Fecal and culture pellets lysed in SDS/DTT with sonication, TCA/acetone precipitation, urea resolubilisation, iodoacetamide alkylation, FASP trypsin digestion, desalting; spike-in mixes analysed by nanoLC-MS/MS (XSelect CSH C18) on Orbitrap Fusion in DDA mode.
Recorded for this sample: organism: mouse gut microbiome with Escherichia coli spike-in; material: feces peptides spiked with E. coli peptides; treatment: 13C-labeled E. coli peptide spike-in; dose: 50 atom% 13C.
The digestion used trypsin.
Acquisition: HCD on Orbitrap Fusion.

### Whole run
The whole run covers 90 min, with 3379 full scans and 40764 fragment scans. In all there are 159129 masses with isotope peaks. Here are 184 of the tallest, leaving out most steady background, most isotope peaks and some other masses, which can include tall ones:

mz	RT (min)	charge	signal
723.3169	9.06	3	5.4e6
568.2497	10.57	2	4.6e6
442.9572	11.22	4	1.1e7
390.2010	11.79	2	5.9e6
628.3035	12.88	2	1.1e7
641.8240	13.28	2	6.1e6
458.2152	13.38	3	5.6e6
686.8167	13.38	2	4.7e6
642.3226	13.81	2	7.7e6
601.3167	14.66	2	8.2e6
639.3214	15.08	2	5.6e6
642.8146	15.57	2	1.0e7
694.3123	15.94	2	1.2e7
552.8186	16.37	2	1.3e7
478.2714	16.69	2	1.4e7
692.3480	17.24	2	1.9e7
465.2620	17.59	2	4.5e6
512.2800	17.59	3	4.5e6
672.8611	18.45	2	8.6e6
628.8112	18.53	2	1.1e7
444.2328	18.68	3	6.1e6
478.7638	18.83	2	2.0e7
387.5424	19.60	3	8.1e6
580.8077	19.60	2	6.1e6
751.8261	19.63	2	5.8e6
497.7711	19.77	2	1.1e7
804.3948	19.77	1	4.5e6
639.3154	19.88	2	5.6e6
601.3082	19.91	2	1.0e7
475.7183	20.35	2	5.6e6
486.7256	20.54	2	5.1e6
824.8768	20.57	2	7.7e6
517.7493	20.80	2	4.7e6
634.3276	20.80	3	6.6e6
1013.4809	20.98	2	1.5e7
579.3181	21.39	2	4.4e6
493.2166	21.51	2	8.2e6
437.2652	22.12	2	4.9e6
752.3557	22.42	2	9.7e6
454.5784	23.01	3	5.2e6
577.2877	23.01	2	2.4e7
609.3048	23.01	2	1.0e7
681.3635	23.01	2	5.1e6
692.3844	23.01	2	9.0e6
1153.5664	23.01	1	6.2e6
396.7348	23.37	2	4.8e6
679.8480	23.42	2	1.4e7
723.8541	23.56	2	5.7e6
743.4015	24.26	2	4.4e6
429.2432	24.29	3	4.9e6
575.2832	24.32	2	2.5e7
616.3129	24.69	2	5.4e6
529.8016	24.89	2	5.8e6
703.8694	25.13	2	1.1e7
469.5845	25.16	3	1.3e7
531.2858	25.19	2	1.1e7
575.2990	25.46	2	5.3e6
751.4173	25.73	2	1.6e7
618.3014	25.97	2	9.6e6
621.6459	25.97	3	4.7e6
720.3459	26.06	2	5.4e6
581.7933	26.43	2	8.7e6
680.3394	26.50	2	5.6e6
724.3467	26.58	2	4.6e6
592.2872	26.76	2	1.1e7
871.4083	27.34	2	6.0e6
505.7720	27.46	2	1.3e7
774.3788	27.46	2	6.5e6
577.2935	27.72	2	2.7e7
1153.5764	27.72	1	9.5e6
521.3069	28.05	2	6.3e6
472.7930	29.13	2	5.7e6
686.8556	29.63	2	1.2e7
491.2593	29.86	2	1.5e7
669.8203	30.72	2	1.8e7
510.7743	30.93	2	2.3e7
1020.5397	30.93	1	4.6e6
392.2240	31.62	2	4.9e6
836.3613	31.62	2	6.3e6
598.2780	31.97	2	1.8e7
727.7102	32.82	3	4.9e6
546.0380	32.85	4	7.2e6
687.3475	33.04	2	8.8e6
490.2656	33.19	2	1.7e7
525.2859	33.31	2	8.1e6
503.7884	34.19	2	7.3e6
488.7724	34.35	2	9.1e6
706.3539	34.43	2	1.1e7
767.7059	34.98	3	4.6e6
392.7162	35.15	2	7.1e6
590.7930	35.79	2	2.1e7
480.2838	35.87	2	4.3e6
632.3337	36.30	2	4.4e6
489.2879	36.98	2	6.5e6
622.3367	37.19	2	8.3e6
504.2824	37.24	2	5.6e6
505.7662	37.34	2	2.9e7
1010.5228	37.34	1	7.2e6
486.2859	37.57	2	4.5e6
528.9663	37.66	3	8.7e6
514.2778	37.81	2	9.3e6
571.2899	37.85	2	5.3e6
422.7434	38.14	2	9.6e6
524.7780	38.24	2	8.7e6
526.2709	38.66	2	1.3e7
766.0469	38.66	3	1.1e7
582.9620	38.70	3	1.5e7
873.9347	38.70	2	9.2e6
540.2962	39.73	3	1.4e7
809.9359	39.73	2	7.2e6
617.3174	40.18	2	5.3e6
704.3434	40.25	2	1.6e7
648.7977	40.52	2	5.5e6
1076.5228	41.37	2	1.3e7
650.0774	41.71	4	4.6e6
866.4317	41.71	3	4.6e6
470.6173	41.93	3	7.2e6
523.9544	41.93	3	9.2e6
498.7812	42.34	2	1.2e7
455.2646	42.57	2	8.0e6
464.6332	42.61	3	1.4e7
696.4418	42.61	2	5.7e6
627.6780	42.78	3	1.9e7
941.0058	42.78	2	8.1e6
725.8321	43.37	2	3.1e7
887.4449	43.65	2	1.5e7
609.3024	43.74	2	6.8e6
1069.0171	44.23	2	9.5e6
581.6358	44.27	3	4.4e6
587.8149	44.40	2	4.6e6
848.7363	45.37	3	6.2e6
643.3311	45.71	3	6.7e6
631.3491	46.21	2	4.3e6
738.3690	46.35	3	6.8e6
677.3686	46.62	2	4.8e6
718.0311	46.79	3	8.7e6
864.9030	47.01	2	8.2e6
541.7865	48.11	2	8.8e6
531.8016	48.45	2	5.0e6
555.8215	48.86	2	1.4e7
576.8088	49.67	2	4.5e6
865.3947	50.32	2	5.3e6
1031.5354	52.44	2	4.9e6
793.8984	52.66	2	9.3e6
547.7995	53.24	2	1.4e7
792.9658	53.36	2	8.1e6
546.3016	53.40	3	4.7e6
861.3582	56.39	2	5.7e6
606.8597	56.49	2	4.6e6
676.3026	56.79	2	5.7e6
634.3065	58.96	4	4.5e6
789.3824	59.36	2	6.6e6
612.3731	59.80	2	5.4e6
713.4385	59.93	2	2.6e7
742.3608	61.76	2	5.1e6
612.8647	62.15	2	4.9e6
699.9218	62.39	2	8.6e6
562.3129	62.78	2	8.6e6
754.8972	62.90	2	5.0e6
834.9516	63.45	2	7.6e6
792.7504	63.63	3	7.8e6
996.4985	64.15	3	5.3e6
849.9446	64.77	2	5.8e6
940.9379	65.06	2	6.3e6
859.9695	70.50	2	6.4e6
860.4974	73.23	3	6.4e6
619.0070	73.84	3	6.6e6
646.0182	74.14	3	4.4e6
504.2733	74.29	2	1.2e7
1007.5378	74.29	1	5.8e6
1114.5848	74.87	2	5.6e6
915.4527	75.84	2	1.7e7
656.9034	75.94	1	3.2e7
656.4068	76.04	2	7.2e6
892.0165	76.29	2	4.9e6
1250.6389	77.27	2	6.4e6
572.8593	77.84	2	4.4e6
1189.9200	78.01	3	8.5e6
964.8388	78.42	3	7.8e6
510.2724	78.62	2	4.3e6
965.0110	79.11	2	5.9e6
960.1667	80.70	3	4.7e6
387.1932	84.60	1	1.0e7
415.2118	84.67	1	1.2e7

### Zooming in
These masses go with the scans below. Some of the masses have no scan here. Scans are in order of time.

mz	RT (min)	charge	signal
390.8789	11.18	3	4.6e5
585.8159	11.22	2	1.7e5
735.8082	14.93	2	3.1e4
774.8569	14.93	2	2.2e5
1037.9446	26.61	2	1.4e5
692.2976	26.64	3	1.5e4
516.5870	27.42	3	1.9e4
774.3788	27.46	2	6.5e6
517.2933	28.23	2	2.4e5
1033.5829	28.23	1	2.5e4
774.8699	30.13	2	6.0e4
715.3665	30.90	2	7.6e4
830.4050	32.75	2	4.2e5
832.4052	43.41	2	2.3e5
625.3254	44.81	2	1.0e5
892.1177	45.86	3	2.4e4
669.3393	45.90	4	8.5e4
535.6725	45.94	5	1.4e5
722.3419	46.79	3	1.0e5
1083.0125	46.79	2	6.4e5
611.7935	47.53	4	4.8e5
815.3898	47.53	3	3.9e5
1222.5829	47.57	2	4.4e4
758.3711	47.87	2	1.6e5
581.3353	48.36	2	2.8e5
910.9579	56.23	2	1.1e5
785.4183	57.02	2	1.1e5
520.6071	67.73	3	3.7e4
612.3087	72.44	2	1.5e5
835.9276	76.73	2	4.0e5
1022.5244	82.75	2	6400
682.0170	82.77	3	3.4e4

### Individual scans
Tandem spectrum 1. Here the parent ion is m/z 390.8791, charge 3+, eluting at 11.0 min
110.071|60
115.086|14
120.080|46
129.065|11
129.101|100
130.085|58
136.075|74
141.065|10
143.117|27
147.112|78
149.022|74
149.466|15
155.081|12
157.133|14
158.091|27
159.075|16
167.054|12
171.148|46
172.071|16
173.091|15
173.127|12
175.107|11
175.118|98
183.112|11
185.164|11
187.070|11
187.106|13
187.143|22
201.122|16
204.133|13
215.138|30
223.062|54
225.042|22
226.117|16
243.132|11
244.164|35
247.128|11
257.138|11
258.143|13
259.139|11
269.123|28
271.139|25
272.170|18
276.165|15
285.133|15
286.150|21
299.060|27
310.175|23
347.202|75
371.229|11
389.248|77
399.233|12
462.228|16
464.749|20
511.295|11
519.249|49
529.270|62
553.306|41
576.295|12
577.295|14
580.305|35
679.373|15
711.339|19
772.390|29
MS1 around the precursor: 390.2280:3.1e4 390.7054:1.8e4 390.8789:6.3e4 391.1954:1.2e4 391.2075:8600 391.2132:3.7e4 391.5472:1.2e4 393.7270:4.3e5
Rank 1: IERPGVGDATR
Match confidence: confident, 99%
Other candidates: none close
Fragment matches:
* 175.118 = y_1
* 347.202 = y_3
* 529.270 = y_10++
* 519.249 = y_5
* 553.306 = b_5
* 215.138 = a_2
* 772.390 = y_8
* 158.091 = y_1-NH3
* 464.749 = y_9++
* 462.228 = y_4
* 276.165 = y_2
* 399.233 = b_3
* 243.132 = b_2
* 259.139 = y_2-NH3

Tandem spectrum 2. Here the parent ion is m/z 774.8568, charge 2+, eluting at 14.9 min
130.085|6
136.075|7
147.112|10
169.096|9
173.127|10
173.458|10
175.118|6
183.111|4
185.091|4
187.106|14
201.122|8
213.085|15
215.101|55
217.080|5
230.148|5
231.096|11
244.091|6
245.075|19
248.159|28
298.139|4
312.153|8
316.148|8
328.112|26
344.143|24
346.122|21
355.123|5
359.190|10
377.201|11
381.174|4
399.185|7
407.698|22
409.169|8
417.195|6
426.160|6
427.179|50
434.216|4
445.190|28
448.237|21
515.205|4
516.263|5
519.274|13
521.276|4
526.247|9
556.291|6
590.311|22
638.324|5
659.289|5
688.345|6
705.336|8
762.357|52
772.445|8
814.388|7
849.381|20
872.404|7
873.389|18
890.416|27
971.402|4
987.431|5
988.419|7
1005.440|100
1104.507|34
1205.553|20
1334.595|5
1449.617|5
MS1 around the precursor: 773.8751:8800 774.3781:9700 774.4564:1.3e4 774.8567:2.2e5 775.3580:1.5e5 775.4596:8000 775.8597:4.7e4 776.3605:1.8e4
Rank 1: VDETVDQGDAAAETK
Match confidence: confident, 99%
Other candidates: none close
Fragment matches:
* 1005.440 = y_10
* 215.101 = b_2
* 762.357 = y_8
* 427.179 = b_4-H2O
* 1104.507 = y_11
* 445.190 = b_4
* 248.159 = y_2
* 890.416 = y_9
* 328.112 = int(DET-H2O)
* 344.143 = b_3
* 590.311 = y_6
* 346.122 = int(DET)
* 448.237 = y_4
* 1205.553 = y_12
* 245.075 = int(DE)
* 873.389 = y_9-NH3
* 213.085 = int(ET-H2O)
* 187.106 = a_2
* 519.274 = y_5
* 377.201 = y_3
* 231.096 = int(ET)
* 359.190 = y_3-H2O
* 147.112 = y_1
* 173.127 = int(TV-CO)
* 526.247 = b_5-H2O
* 316.148 = a_3
* 201.122 = int(TV)
* 705.336 = y_7
* 988.419 = y_10-NH3
* 872.404 = y_9-H2O
* 130.085 = y_1-NH3
* 244.091 = int(DQ)
* 417.195 = a_4
* 1334.595 = y_13
* 1449.617 = y_14
* 659.289 = b_6
* 217.080 = int(DE-CO)
* 230.148 = y_2-H2O
* 987.431 = y_10-H2O
* 183.111 = int(TV-H2O)

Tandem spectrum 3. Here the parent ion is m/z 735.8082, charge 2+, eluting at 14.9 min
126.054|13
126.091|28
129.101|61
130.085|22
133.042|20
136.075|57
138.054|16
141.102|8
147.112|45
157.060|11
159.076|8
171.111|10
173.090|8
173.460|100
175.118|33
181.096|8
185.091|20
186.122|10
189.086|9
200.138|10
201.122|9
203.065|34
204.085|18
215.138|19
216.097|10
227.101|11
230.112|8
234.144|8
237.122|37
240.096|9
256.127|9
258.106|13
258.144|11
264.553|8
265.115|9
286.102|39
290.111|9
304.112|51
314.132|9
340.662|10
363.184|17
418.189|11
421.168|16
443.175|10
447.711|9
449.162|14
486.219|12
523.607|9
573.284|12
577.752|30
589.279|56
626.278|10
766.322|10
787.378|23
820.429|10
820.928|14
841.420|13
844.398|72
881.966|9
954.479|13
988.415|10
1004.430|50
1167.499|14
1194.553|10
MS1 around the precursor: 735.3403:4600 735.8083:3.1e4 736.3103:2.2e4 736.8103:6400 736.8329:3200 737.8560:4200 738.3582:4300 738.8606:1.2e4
Rank 1: SDTYC(cam)GPTPESEK
Match confidence: confident, 99%
Other candidates: none close
Fragment matches:
* 844.398 = y_8
* 129.101 = y_1-H2O
* 136.075 = immonium Y
* 589.279 = y_5
* 304.112 = b_3
* 1004.430 = y_9
* 147.112 = y_1
* 286.102 = b_3-H2O
* 203.065 = b_2
* 787.378 = y_7
* 130.085 = y_1-NH3
* 133.042 = immonium C(cam)
* 363.184 = y_3
* 449.162 = b_4-H2O
* 1167.499 = y_10
* 258.144 = y_2-H2O
* 443.175 = int(PESE)
* 256.127 = int(GPT)
* 314.132 = int(PES)

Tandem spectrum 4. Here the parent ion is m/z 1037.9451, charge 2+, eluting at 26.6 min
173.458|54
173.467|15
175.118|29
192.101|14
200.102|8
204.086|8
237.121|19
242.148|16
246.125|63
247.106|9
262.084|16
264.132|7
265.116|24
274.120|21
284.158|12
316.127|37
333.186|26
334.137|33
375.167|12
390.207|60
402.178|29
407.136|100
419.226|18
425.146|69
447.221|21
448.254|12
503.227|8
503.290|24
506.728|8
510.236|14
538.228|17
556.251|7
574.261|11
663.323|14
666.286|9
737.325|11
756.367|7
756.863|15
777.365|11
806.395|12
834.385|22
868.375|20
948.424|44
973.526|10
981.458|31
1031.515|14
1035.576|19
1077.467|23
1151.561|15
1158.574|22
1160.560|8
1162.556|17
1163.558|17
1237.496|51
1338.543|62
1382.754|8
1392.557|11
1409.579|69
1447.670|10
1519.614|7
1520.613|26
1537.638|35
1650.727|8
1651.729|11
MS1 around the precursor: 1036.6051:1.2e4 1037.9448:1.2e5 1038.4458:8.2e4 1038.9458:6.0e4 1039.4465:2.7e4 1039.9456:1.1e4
Rank 1: YTC(cam)IQATC(cam)ENGNC(cam)LGGTR
Match confidence: confident, 99%
Other candidates: none close
Fragment matches:
* 407.136 = b_3-H2O
* 1409.579 = y_13
* 425.146 = b_3
* 246.125 = int(C(cam)I-CO)
* 1338.543 = y_12
* 390.207 = y_4
* 1237.496 = y_11
* 948.424 = y_9
* 1537.638 = y_14
* 175.118 = y_1
* 402.178 = int(C(cam)IQ)
* 333.186 = y_3
* 1520.613 = y_14-NH3
* 503.290 = y_5
* 265.116 = b_2
* 1077.467 = y_10
* 834.385 = y_8
* 274.120 = int(C(cam)I)
* 237.121 = a_2
* 538.228 = b_4
* 262.084 = int(TC(cam))
* 242.148 = int(IQ)
* 510.236 = a_4
* 663.323 = y_6
* 375.167 = int(TC(cam)I)
* 737.325 = b_6
* 1392.557 = y_13-NH3
* 1651.729 = y_15 M+1
* 777.365 = y_7
* 666.286 = b_5
* 247.106 = b_2-H2O
* 1650.727 = y_15
* 200.102 = int(QA)
* 503.227 = int(TC(cam)IQ)
* 1519.614 = y_14-H2O

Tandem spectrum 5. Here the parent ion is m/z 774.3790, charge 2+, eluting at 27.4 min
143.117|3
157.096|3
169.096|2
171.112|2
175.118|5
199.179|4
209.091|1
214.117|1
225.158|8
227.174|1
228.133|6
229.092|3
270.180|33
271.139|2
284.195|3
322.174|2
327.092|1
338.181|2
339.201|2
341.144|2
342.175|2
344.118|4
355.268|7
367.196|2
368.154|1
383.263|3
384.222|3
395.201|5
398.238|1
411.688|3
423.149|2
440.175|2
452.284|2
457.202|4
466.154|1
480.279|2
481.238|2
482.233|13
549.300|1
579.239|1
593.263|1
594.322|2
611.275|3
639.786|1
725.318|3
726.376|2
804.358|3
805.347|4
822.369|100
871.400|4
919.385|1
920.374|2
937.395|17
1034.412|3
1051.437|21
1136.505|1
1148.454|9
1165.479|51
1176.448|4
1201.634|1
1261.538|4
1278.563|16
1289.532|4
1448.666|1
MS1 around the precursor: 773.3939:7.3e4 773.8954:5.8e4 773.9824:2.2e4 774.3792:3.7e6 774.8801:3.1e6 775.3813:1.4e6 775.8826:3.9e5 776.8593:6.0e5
Rank 1: VGIINNDPNESGYR
Match confidence: confident, 99%
Other candidates: none close
Fragment matches:
* 822.369 = y_7
* 1165.479 = y_10
* 270.180 = b_3
* 1051.437 = y_9
* 937.395 = y_8
* 1278.563 = y_11
* 482.233 = y_4
* 1148.454 = y_10-NH3
* 355.268 = a_4
* 228.133 = int(IN)
* 395.201 = y_3
* 175.118 = y_1
* 199.179 = int(II-CO)
* 457.202 = int(INND)
* 344.118 = int(NND)
* 805.347 = y_7-NH3
* 1261.538 = y_11-NH3
* 611.275 = y_5
* 725.318 = y_6
* 229.092 = int(NN)
* 157.096 = b_2
* 383.263 = b_4
* 284.195 = int(GII)
* 143.117 = int(GI-CO)
* 1034.412 = y_9-NH3
* 804.358 = y_7-H2O
* 411.688 = y_7++
* 726.376 = b_7
* 480.279 = b_5-NH3
* 341.144 = int(PNE)
* 594.322 = b_6-NH3
* 171.112 = int(GI)
* 920.374 = y_8-NH3
* 342.175 = int(INN)
* 338.181 = y_2
* 593.263 = y_5-H2O
* 227.174 = int(II)
* 1448.666 = y_13
* 639.786 = y_11++
* 398.238 = int(GIIN)
* 919.385 = y_8-H2O

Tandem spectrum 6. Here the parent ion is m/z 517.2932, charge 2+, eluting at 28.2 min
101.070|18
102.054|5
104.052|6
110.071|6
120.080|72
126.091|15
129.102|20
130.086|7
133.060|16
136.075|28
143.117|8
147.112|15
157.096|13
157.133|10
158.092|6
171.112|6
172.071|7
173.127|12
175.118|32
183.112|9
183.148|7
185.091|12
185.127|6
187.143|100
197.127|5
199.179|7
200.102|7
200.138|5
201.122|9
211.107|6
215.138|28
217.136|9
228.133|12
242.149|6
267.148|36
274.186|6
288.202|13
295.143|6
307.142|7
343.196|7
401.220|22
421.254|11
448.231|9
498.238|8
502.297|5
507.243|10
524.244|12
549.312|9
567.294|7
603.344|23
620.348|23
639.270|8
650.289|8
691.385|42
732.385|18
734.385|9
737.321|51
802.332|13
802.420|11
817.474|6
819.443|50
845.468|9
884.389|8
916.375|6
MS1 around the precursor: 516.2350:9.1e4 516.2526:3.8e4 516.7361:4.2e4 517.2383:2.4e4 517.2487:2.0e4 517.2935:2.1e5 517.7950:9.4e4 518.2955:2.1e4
Rank 1: TLQAAQFVR
Match confidence: confident, 99%
Other candidates: none close
Fragment matches:
* 187.143 = a_2
* 120.080 = immonium F
* 819.443 = y_7
* 691.385 = y_6
* 175.118 = y_1
* 215.138 = b_2
* 620.348 = y_5
* 101.070 = immonium Q
* 421.254 = y_3
* 802.420 = y_7-NH3
* 549.312 = y_4
* 200.102 = int(QA)
* 343.196 = b_3
* 242.149 = int(LQ)
* 274.186 = y_2
* 158.092 = y_1-NH3
* 197.127 = b_2-H2O

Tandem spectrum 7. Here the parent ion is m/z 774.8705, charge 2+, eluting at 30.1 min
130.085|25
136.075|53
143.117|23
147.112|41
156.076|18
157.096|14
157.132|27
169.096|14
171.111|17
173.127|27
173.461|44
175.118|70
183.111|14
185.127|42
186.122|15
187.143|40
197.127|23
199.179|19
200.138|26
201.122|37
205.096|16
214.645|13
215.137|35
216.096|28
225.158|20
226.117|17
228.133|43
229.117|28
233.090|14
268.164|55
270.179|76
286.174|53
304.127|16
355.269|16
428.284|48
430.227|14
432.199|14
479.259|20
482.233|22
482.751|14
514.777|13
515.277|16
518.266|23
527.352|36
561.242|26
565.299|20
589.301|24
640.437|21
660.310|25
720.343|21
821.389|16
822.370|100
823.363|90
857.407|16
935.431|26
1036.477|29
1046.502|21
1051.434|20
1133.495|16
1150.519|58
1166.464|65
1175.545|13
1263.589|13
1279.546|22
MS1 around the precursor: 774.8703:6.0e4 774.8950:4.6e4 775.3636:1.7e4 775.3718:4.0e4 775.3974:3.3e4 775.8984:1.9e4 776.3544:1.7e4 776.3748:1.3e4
Relative to scan 5, this peptide measures about 0.98 Da heavier. Shared peaks include that scan's b_2, b_3, y_1, y_4, y_7 and y_9. Shifted by that mass: that scan's y_10 to 1166.464, y_11 to 1279.546.
Rank 1: VGIIN(deam)NDPNESGYR
Match confidence: fairly confident, 85%
Other candidates: something unlisted (doubtful, 15%)
Fragment matches:
* 822.370 = y_7
* 270.179 = b_3
* 175.118 = y_1
* 1166.464 = y_10
* 136.075 = immonium Y
* 482.233 = y_4
* 1279.546 = y_11
* 1051.434 = y_9
* 157.096 = b_2

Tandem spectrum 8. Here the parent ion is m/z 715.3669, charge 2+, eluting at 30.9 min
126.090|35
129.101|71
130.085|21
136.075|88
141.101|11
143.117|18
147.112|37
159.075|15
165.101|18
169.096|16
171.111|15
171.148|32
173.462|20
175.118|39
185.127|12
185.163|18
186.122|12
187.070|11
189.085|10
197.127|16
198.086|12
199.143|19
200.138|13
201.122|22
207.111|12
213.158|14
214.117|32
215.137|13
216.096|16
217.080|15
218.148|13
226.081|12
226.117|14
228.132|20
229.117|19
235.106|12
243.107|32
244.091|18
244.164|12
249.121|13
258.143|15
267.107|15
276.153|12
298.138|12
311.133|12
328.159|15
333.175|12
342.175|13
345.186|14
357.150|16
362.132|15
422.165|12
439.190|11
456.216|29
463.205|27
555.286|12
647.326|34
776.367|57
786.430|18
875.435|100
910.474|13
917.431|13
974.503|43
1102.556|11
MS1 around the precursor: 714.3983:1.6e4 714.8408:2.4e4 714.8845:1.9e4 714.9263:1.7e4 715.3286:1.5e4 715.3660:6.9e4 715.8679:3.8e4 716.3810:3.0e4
Rank 1: VNNQVVEAIC(cam)QR
Match confidence: confident, 99%
Other candidates: none close
Fragment matches:
* 875.435 = y_7
* 776.367 = y_6
* 974.503 = y_8
* 175.118 = y_1
* 647.326 = y_5
* 214.117 = b_2
* 456.216 = b_4
* 463.205 = y_3
* 357.150 = int(NNQ)
* 328.159 = b_3
* 342.175 = int(NQV)
* 311.133 = b_3-NH3
* 186.122 = a_2
* 555.286 = b_5
* 439.190 = b_4-NH3
* 1102.556 = y_9

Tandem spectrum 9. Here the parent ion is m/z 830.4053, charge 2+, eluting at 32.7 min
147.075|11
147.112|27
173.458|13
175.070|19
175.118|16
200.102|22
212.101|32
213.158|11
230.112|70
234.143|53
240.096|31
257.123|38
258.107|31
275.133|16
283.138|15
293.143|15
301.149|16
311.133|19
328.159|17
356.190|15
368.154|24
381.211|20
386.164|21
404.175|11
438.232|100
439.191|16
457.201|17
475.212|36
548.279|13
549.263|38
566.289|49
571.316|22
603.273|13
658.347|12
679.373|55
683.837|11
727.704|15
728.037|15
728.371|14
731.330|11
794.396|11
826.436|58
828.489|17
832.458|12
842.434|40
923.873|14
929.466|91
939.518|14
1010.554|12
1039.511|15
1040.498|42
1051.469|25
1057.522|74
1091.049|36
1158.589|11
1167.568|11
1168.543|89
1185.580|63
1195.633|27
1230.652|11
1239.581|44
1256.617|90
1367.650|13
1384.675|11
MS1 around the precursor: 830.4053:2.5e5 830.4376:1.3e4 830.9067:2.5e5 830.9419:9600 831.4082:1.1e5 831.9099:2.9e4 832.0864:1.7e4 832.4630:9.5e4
Rank 1: SSTQAQQSYLQGFSK
Match confidence: confident, 99%
Other candidates: none close
Fragment matches:
* 438.232 = y_4
* 929.466 = y_8
* 1256.617 = y_11
* 1057.522 = y_9
* 230.112 = int(TQ)
* 1185.580 = y_10
* 679.373 = y_6
* 234.143 = y_2
* 566.289 = y_5
* 1239.581 = y_11-NH3
* 1040.498 = y_9-NH3
* 842.434 = y_7
* 257.123 = int(QQ)
* 549.263 = y_5-NH3
* 475.212 = b_5
* 212.101 = int(TQ-H2O)
* 258.107 = b_3-H2O
* 147.112 = y_1
* 200.102 = int(QA)
* 386.164 = b_4-H2O
* 381.211 = y_3
* 175.070 = b_2
* 457.201 = b_5-H2O
* 328.159 = int(QAQ)
* 301.149 = int(TQA)
* 1039.511 = y_9-H2O
* 283.138 = int(TQA-H2O)
* 548.279 = y_5-H2O
* 1367.650 = y_12-NH3
* 603.273 = b_6
* 404.175 = b_4
* 1384.675 = y_12
* 731.330 = b_7
* 683.837 = y_12-H2O++
* 147.075 = a_2
* 1167.568 = y_10-H2O

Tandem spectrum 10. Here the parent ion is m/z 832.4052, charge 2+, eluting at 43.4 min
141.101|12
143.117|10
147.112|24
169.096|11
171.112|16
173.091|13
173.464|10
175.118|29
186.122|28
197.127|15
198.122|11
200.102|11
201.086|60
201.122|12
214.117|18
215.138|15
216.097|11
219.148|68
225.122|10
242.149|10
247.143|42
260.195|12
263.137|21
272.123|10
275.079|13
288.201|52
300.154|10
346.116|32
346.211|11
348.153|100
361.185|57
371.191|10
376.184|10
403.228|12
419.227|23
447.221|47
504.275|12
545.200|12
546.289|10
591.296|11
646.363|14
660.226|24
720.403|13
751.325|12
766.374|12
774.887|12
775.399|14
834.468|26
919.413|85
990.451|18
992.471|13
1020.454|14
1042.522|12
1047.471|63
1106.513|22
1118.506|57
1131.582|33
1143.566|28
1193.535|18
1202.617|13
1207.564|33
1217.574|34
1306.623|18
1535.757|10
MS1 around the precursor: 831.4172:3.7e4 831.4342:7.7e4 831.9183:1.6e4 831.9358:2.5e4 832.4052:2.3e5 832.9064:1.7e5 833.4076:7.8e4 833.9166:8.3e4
Rank 1: AEFVVAGAPAC(cam)TDDLK
Match confidence: confident, 99%
Other candidates: none close
Fragment matches:
* 348.153 = b_3
* 919.413 = y_8
* 1047.471 = y_10
* 201.086 = b_2
* 1118.506 = y_11
* 447.221 = b_4
* 1217.574 = y_12
* 147.112 = y_1
* 660.226 = int(PAC(cam)TDD)
* 419.227 = a_4
* 990.451 = y_9
* 173.091 = a_2
* 260.195 = y_2
* 545.200 = int(PAC(cam)TD)
* 751.325 = y_6
* 200.102 = int(AGA)
* 591.296 = y_5
* 346.211 = int(FVV)
* 376.184 = int(EFV)
* 546.289 = b_5

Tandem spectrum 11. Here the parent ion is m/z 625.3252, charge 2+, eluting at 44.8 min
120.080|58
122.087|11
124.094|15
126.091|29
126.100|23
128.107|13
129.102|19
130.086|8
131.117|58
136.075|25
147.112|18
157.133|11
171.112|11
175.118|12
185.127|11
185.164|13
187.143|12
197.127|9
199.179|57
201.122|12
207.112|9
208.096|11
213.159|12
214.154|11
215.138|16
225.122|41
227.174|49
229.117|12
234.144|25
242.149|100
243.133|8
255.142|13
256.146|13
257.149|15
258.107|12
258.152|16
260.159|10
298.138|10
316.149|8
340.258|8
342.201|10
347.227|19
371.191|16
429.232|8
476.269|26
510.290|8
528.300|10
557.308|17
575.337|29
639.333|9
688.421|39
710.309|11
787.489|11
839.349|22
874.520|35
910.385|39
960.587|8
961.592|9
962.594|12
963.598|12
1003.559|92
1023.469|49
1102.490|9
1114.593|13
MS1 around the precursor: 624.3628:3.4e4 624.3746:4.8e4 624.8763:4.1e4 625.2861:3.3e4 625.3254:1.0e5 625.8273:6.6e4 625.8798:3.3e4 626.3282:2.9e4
Rank 1: ILIAEDDFASR
Match confidence: confident, 99%
Other candidates: none close
Fragment matches:
* 120.080 = immonium F
* 199.179 = a_2
* 1023.469 = y_9
* 227.174 = b_2
* 910.385 = y_8
* 839.349 = y_7
* 175.118 = y_1
* 710.309 = y_6
* 340.258 = b_3

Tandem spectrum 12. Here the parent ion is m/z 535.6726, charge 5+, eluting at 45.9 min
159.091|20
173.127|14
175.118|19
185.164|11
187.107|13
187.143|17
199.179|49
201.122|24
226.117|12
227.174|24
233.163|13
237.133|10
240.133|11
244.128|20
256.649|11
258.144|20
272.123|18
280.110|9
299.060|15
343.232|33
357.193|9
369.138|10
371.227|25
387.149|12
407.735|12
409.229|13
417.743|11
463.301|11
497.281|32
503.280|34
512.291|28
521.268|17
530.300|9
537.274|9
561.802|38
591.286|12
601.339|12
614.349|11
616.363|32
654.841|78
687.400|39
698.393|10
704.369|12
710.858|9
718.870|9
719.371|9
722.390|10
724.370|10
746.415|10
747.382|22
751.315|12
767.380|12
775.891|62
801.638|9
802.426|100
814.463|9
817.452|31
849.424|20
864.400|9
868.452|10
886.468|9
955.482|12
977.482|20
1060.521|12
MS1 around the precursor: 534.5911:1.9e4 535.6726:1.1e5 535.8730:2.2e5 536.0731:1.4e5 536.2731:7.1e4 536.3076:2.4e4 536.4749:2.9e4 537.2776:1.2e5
Rank 1: IIVHPADAC(cam)FGGQWEIRPDTHVR
Match confidence: confident, 99%
Other candidates: none close
Fragment matches:
* 654.841 = y_10++
* 775.891 = y_13++
* 199.179 = a_2
* 561.802 = y_9++
* 497.281 = y_8++
* 817.452 = b_8
* 512.291 = y_4
* 227.174 = b_2
* 747.382 = y_12++
* 159.091 = immonium W
* 849.424 = y_14++
* 977.482 = b_9
* 175.118 = y_1
* 409.229 = b_8++
* 591.286 = b_11++
* 767.380 = y_13-NH3++
* 256.649 = y_4++
* 463.301 = b_4
* 746.415 = b_7
* 724.370 = y_6
* 237.133 = int(VH)
* 719.371 = y_11++ M+1
* 718.870 = y_11++

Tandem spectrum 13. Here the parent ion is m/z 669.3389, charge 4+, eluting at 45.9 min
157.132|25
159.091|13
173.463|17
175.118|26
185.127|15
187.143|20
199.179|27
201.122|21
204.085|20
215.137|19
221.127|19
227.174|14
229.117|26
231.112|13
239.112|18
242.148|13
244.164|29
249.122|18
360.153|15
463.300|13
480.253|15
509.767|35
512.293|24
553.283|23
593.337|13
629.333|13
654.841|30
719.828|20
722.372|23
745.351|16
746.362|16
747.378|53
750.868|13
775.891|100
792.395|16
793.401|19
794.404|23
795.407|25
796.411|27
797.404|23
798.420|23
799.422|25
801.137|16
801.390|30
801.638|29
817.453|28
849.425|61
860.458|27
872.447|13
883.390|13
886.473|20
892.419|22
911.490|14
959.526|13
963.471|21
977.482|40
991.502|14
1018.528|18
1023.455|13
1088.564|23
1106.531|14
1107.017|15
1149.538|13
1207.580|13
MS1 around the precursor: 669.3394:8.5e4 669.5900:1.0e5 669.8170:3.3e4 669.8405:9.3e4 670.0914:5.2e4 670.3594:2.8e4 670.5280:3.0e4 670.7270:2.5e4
Same neutral mass as scan 12, in a different charge state and at about the same time. Recurring here: that scan's b_8, b_9, y_1, y_4, y_10++, y_12++, y_13++ and y_14++.
Rank 1: IIVHPADAC(cam)FGGQWEIRPDTHVR
Match confidence: fairly confident, 90%
Other candidates: none close
Fragment matches:
* 775.891 = y_13++
* 849.425 = y_14++
* 747.378 = y_12++
* 977.482 = b_9
* 654.841 = y_10++
* 817.453 = b_8
* 199.179 = a_2
* 175.118 = y_1
* 512.293 = y_4
* 553.283 = y_9-NH3++
* 227.174 = b_2
* 463.300 = b_4
* 159.091 = immonium W

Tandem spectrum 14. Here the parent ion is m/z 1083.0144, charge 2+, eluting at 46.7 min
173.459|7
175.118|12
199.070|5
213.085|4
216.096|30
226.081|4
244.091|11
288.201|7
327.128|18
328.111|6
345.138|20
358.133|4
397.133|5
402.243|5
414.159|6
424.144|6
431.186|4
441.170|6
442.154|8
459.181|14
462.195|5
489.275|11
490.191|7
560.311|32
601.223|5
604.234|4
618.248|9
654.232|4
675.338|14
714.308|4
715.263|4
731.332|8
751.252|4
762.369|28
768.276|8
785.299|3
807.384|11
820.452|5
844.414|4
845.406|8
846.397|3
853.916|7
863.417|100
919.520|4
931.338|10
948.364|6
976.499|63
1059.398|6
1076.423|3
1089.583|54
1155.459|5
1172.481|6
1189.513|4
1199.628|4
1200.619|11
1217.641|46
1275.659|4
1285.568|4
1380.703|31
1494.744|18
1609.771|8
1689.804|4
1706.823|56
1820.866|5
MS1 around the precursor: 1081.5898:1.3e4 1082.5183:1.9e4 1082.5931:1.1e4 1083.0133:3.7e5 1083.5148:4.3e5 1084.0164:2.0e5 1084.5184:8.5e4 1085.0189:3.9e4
Rank 1: TNENPDNYQLITSDASNIR
Match confidence: confident, 99%
Other candidates: none close
Fragment matches:
* 863.417 = y_8
* 976.499 = y_9
* 1706.823 = y_15
* 1089.583 = y_10
* 1217.641 = y_11
* 560.311 = y_5
* 1380.703 = y_12
* 216.096 = b_2
* 762.369 = y_7
* 345.138 = b_3
* 327.128 = b_3-H2O
* 1494.744 = y_13
* 675.338 = y_6
* 459.181 = b_4
* 175.118 = y_1
* 489.275 = y_4
* 1200.619 = y_11-NH3
* 244.091 = int(NE)
* 931.338 = b_8-NH3
* 618.248 = int(PDNYQ)
* 442.154 = b_4-NH3
* 768.276 = b_7-NH3
* 731.332 = int(PDNYQL)
* 845.406 = y_8-H2O
* 1609.771 = y_14
* 853.916 = y_15++
* 288.201 = y_2
* 490.191 = int(PDNY)
* 328.111 = b_3-NH3
* 948.364 = b_8
* 441.170 = b_4-H2O
* 1172.481 = b_10-NH3
* 1059.398 = b_9-NH3
* 1820.866 = y_16
* 199.070 = b_2-NH3
* 402.243 = y_3
* 213.085 = int(PD)
* 1689.804 = y_15-NH3
* 226.081 = int(NE-H2O)
* 358.133 = int(NEN)
* 654.232 = b_6-NH3
* 1285.568 = b_11-NH3
* 1199.628 = y_11-H2O
* 1189.513 = b_10
* 431.186 = a_4
* 1076.423 = b_9
* 785.299 = b_7
* 846.397 = y_8-NH3

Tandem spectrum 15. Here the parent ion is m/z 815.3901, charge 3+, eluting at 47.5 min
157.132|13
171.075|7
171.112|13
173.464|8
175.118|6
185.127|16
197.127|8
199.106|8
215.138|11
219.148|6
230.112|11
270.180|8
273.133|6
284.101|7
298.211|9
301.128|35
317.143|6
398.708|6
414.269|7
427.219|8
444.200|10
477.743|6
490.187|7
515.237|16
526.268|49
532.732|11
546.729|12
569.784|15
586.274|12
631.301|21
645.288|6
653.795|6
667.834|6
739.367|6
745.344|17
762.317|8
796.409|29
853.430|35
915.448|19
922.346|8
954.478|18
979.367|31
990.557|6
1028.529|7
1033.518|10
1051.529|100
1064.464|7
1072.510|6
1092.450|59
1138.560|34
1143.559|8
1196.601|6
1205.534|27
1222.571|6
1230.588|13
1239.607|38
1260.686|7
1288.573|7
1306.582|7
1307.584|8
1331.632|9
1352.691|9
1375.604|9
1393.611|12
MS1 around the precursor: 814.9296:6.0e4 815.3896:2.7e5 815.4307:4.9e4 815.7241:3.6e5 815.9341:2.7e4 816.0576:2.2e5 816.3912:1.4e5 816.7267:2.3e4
Rank 1: YHGEQFC(cam)GLLTSPTGPLAAC(cam)HK
Match confidence: confident, 99%
Other candidates: none close
Fragment matches:
* 1051.529 = y_10
* 1092.450 = b_9
* 526.268 = y_10++
* 1239.607 = y_12
* 301.128 = b_2
* 853.430 = y_8
* 1138.560 = y_11
* 979.367 = b_8
* 796.409 = y_7
* 1205.534 = b_10
* 915.448 = y_17++
* 954.478 = y_9
* 515.237 = y_4
* 185.127 = int(LA)
* 569.784 = y_11++
* 157.132 = int(LA-CO)
* 171.112 = int(GL)
* 586.274 = y_5
* 546.729 = b_9++
* 1393.611 = b_12
* 215.138 = int(LT)
* 444.200 = y_3
* 1033.518 = y_10-H2O
* 1352.691 = y_13
* 1375.604 = b_12-H2O
* 427.219 = y_8++
* 199.106 = int(PT)
* 922.346 = b_7
* 762.317 = b_6
* 197.127 = int(LT-H2O)
* 1307.584 = b_11 M+1
* 1306.582 = b_11
* 490.187 = b_8++
* 1288.573 = b_11-H2O
* 1222.571 = y_12-NH3
* 398.708 = y_7++
* 653.795 = b_11++
* 477.743 = y_9++
* 273.133 = a_2
* 1072.510 = y_20++

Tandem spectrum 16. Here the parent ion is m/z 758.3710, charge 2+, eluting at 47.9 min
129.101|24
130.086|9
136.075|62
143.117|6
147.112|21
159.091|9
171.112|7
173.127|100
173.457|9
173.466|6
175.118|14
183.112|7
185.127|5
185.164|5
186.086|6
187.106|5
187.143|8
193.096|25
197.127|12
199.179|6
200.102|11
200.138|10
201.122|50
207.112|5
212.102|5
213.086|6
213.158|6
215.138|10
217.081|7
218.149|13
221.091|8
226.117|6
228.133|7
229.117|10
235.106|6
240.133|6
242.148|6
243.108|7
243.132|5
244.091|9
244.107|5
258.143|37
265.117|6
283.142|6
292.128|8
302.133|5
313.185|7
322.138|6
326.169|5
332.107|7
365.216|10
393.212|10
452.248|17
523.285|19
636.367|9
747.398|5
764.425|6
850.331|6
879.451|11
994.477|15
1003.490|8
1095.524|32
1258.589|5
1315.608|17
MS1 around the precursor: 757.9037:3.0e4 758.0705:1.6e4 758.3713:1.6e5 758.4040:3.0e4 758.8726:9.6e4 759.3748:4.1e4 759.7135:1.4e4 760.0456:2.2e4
Rank 1: SLGYTDDQIASFAK
Match confidence: confident, 99%
Other candidates: none close
Fragment matches:
* 173.127 = a_2
* 136.075 = immonium Y
* 201.122 = b_2
* 258.143 = b_3
* 1095.524 = y_10
* 193.096 = int(GY-CO)
* 129.101 = y_1-H2O
* 147.112 = y_1
* 523.285 = y_5
* 1315.608 = y_12
* 452.248 = y_4
* 994.477 = y_9
* 218.149 = y_2
* 879.451 = y_8
* 365.216 = y_3
* 200.138 = y_2-H2O
* 130.086 = y_1-NH3
* 244.091 = int(DQ)
* 636.367 = y_6
* 221.091 = int(GY)
* 183.112 = b_2-H2O
* 313.185 = int(QIA)
* 217.081 = int(TD)
* 332.107 = int(TDD)
* 171.112 = int(LG)
* 764.425 = y_7
* 242.148 = int(QI)
* 240.133 = b_3-H2O
* 322.138 = int(GYT)
* 143.117 = int(LG-CO)
* 235.106 = int(SF)
* 265.117 = int(YT)
* 207.112 = int(SF-CO)
* 185.127 = int(IA)
* 1258.589 = y_11
* 747.398 = y_7-NH3

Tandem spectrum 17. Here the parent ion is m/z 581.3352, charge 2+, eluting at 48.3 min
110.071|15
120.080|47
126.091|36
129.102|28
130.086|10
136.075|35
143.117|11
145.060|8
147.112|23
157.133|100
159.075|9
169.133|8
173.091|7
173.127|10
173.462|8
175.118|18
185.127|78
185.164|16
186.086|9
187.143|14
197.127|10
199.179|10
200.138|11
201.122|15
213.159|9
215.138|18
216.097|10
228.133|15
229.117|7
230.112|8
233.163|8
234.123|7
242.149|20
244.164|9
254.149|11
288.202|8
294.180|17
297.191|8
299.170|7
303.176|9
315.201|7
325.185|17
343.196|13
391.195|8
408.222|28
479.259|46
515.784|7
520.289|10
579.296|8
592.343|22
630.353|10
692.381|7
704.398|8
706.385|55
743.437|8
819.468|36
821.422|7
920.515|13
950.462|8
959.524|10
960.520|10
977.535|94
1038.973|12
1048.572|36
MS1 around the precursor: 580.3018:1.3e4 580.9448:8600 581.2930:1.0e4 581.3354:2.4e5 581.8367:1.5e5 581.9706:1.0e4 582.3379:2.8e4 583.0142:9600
Rank 1: LAGTLNLANFK
Match confidence: confident, 99%
Other candidates: none close
Fragment matches:
* 157.133 = a_2
* 977.535 = y_9
* 185.127 = b_2
* 706.385 = y_6
* 120.080 = immonium F
* 479.259 = y_4
* 1048.572 = y_10
* 819.468 = y_7
* 408.222 = y_3
* 129.102 = y_1-H2O
* 147.112 = y_1
* 592.343 = y_5
* 242.149 = b_3
* 215.138 = int(TL)
* 294.180 = y_2
* 325.185 = b_4-H2O
* 228.133 = int(LN)
* 187.143 = int(TL-CO)
* 343.196 = b_4
* 920.515 = y_8
* 200.138 = int(LN-CO)
* 197.127 = int(TL-H2O)
* 130.086 = y_1-NH3
* 960.520 = y_9-H2O M+1
* 959.524 = y_9-H2O
* 159.075 = int(GT)
* 186.086 = int(AN)
* 230.112 = int(AGT)
* 391.195 = y_3-NH3
* 315.201 = a_4
* 299.170 = int(NLA)
* 515.784 = y_10-H2O++

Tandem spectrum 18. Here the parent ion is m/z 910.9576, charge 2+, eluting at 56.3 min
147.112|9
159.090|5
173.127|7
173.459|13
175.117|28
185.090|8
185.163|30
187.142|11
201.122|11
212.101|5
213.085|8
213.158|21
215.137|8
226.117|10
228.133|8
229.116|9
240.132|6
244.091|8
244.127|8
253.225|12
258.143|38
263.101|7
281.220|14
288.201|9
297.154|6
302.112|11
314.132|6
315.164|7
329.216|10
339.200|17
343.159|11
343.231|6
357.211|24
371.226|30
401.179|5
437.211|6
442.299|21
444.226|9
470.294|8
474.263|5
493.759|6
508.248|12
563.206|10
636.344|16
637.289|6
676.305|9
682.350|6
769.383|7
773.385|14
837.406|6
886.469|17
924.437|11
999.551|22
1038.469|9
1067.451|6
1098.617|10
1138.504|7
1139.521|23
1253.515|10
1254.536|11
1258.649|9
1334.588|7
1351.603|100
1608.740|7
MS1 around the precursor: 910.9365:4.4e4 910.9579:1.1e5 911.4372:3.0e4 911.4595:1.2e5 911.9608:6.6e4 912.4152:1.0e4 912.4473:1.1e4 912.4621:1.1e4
Rank 1: LVSGLPDTNSSLEAFDR
Match confidence: confident, 99%
Other candidates: none close
Fragment matches:
* 1351.603 = y_12
* 258.143 = int(SGL)
* 185.163 = a_2
* 175.117 = y_1
* 357.211 = b_4
* 1139.521 = y_10
* 213.158 = b_2
* 442.299 = a_5
* 339.200 = b_4-H2O
* 508.248 = y_4
* 924.437 = y_8
* 201.122 = int(SL)
* 226.117 = int(VSG-H2O)
* 329.216 = a_4
* 1038.469 = y_9
* 676.305 = y_12++
* 470.294 = b_5
* 213.085 = int(PD)
* 185.090 = int(PD-CO)
* 244.127 = int(VSG)
* 173.127 = int(SL-CO)
* 1334.588 = y_12-NH3
* 1608.740 = y_15
* 637.289 = y_5
* 837.406 = y_7
* 437.211 = y_3
* 314.132 = int(PDT)
* 240.132 = int(SGL-H2O)
Probably co-isolated: FDDNAC(cam)VLLNNAGEIR [z=2] - b_2 263.101, y_2 288.201, y_4 474.263, b_5 563.206, y_7 773.385, y_8 886.469, y_9 999.551, y_10 1098.617, y_11 1258.649

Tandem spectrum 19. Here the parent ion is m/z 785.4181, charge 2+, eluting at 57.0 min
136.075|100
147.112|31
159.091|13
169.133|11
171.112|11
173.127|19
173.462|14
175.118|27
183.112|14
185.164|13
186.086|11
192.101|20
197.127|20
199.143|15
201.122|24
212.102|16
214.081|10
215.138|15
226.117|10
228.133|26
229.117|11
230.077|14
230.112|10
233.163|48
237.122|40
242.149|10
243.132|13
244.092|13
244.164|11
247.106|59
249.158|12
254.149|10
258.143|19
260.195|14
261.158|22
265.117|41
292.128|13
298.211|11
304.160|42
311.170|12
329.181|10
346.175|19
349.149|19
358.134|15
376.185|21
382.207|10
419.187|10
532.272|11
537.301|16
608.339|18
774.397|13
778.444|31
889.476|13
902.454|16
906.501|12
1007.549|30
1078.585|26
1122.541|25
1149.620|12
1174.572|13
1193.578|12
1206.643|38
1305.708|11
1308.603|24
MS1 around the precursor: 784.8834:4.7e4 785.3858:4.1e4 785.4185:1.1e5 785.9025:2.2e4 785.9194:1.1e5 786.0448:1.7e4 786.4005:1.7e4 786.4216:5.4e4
Rank 1: YTVGAATQGLANYLK
Match confidence: confident, 99%
Other candidates: none close
Fragment matches:
* 136.075 = immonium Y
* 247.106 = b_2-H2O
* 265.117 = b_2
* 237.122 = a_2
* 1206.643 = y_12
* 778.444 = y_7
* 147.112 = y_1
* 1007.549 = y_9
* 228.133 = int(VGA)
* 1078.585 = y_10
* 201.122 = int(TV)
* 346.175 = b_3-H2O
* 173.127 = int(TV-CO)
* 258.143 = int(TVG)
* 349.149 = int(ANY)
* 608.339 = y_5
* 537.301 = y_4
* 212.102 = int(TQ-H2O)
* 260.195 = y_2
* 183.112 = int(TV-H2O)
* 889.476 = y_8-NH3
* 906.501 = y_8
* 1149.620 = y_11
* 186.086 = int(QG)
* 1305.708 = y_13
* 171.112 = int(GL)
* 329.181 = int(TVGA)
* 230.112 = int(TQ)
* 242.149 = int(GLA)

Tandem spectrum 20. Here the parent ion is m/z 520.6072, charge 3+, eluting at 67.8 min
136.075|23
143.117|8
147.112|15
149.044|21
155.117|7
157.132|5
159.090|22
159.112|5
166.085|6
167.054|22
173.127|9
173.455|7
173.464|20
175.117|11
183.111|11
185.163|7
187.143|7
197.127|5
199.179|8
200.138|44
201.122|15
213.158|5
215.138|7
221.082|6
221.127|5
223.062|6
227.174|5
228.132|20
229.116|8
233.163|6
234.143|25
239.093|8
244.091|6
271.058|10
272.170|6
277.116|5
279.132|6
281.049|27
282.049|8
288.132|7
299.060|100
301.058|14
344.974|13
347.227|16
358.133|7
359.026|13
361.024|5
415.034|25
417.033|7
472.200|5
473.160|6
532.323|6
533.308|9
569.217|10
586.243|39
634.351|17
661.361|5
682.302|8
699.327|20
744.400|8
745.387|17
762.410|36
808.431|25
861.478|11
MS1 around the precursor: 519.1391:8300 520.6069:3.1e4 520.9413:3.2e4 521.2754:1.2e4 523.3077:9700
Rank 1: LDDQNLVQTWLSK
Match confidence: confident, 99%
Other candidates: none close
Fragment matches:
* 586.243 = b_5
* 762.410 = y_6
* 234.143 = y_2
* 159.090 = immonium W
* 699.327 = b_6
* 634.351 = y_5
* 745.387 = y_6-NH3
* 347.227 = y_3
* 147.112 = y_1
* 201.122 = a_2
* 861.478 = y_7
* 569.217 = b_5-NH3
* 533.308 = y_4
* 744.400 = y_6-H2O
* 229.116 = b_2
* 682.302 = b_6-NH3
* 358.133 = int(DQN)
* 473.160 = int(DDQN)
* 472.200 = b_4

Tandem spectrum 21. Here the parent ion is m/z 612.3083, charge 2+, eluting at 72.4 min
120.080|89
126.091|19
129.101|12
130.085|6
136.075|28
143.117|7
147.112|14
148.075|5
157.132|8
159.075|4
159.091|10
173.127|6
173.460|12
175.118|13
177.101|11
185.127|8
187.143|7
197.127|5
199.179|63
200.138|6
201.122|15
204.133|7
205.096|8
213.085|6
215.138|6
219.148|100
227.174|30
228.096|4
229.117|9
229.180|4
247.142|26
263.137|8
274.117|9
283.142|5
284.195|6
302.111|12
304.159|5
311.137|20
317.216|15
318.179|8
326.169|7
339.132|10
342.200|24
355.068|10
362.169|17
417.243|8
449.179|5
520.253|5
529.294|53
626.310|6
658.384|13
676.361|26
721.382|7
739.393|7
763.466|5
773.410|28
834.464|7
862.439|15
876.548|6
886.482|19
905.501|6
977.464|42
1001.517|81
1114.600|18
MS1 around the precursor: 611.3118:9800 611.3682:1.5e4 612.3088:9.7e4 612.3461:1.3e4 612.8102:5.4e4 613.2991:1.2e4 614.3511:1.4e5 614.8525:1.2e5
Rank 1: FVDWFPDLGK
Match confidence: confident, 99%
Other candidates: none close
Fragment matches:
* 219.148 = a_2
* 120.080 = immonium F
* 529.294 = y_5
* 977.464 = y_8
* 247.142 = b_2
* 676.361 = y_6
* 362.169 = b_3
* 862.439 = y_7
* 317.216 = y_3
* 147.112 = y_1
* 129.101 = y_1-H2O
* 159.091 = immonium W
* 204.133 = y_2
* 326.169 = int(PDL)
* 130.085 = y_1-NH3
* 449.179 = int(DWF)

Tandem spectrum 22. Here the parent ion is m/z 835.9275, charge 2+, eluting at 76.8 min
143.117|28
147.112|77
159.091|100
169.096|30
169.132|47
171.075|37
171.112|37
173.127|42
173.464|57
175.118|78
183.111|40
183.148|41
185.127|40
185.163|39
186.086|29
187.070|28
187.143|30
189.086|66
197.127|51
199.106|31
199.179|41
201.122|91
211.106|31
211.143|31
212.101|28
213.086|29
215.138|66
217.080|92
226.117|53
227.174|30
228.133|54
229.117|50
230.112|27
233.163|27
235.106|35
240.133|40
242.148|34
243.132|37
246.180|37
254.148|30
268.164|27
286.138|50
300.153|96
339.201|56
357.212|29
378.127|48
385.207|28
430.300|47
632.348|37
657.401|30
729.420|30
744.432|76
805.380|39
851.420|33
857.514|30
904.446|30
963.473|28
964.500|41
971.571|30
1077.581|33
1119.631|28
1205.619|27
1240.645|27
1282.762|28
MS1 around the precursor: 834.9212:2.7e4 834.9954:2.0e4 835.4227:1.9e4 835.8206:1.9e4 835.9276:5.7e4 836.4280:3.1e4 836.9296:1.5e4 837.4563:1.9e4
Rank 1: ADLMYLLQDYANIK
Match confidence: fairly confident, 90%
Other candidates: none close
Fragment matches:
* 300.153 = b_3
* 147.112 = y_1
* 964.500 = y_8
* 851.420 = y_7
* 1077.581 = y_9
* 357.212 = y_3-NH3
* 187.070 = b_2
* 1240.645 = y_10

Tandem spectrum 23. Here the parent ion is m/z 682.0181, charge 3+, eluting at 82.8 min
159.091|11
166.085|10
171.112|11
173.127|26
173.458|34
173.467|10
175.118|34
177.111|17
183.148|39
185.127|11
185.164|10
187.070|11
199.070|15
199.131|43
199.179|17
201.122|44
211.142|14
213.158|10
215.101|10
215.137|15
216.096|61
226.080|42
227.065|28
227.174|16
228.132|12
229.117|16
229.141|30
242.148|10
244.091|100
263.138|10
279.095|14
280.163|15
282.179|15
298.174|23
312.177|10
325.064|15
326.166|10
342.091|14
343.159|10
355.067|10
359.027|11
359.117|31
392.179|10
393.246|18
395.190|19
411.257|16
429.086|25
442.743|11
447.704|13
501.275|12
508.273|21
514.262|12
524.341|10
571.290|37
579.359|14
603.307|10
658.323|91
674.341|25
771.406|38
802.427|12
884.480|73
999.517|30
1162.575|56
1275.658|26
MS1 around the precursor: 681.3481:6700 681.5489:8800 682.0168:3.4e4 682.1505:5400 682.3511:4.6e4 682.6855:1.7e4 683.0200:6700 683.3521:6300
Rank 1: NEDPLSIIYDLLSGTTHR
Match confidence: confident, 99%
Other candidates: none close
Fragment matches:
* 244.091 = b_2
* 658.323 = y_6
* 884.480 = y_8
* 216.096 = a_2
* 1162.575 = y_10
* 201.122 = int(LS)
* 226.080 = b_2-H2O
* 183.148 = int(PL-CO)
* 771.406 = y_7
* 571.290 = y_5
* 175.118 = y_1
* 359.117 = b_3
* 999.517 = y_9
* 227.065 = b_2-NH3
* 173.127 = int(LS-CO)
* 1275.658 = y_11
* 298.174 = int(PLS)
* 199.179 = int(II-CO)
* 229.117 = int(DL)
* 227.174 = int(II)
* 411.257 = int(PLSI)
* 280.163 = int(PLS-H2O)
* 279.095 = int(YD)
* 342.091 = b_3-NH3
* 211.142 = int(PL)
* 442.743 = y_8++
* 312.177 = y_2
* 524.341 = int(PLSII)
* 326.166 = int(DPL)
* 392.179 = int(IYD)

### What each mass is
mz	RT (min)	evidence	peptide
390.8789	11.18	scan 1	IERPGVGDATR
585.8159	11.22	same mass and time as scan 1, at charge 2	IERPGVGDATR
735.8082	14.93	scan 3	SDTYC(cam)GPTPESEK
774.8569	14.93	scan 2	VDETVDQGDAAAETK
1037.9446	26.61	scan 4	YTC(cam)IQATC(cam)ENGNC(cam)LGGTR
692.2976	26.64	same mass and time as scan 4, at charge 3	YTC(cam)IQATC(cam)ENGNC(cam)LGGTR
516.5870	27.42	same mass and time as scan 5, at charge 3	VGIINNDPNESGYR
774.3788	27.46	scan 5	VGIINNDPNESGYR
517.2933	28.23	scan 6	TLQAAQFVR
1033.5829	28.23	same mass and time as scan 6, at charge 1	TLQAAQFVR
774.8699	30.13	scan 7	VGIIN(deam)NDPNESGYR
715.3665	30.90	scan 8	VNNQVVEAIC(cam)QR
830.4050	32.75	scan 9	SSTQAQQSYLQGFSK
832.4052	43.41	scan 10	AEFVVAGAPAC(cam)TDDLK
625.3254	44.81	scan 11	ILIAEDDFASR
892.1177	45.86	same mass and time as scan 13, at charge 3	IIVHPADAC(cam)FGGQWEIRPDTHVR
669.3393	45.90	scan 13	IIVHPADAC(cam)FGGQWEIRPDTHVR
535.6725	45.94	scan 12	IIVHPADAC(cam)FGGQWEIRPDTHVR
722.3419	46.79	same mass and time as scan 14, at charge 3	TNENPDNYQLITSDASNIR
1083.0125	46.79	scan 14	TNENPDNYQLITSDASNIR
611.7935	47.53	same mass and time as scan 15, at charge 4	YHGEQFC(cam)GLLTSPTGPLAAC(cam)HK
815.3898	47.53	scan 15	YHGEQFC(cam)GLLTSPTGPLAAC(cam)HK
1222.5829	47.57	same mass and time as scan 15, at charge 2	YHGEQFC(cam)GLLTSPTGPLAAC(cam)HK
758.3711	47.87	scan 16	SLGYTDDQIASFAK
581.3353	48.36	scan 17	LAGTLNLANFK
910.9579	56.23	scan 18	LVSGLPDTNSSLEAFDR
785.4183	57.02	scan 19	YTVGAATQGLANYLK
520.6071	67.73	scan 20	LDDQNLVQTWLSK
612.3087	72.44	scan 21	FVDWFPDLGK
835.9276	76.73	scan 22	ADLMYLLQDYANIK
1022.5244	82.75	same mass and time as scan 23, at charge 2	NEDPLSIIYDLLSGTTHR
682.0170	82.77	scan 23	NEDPLSIIYDLLSGTTHR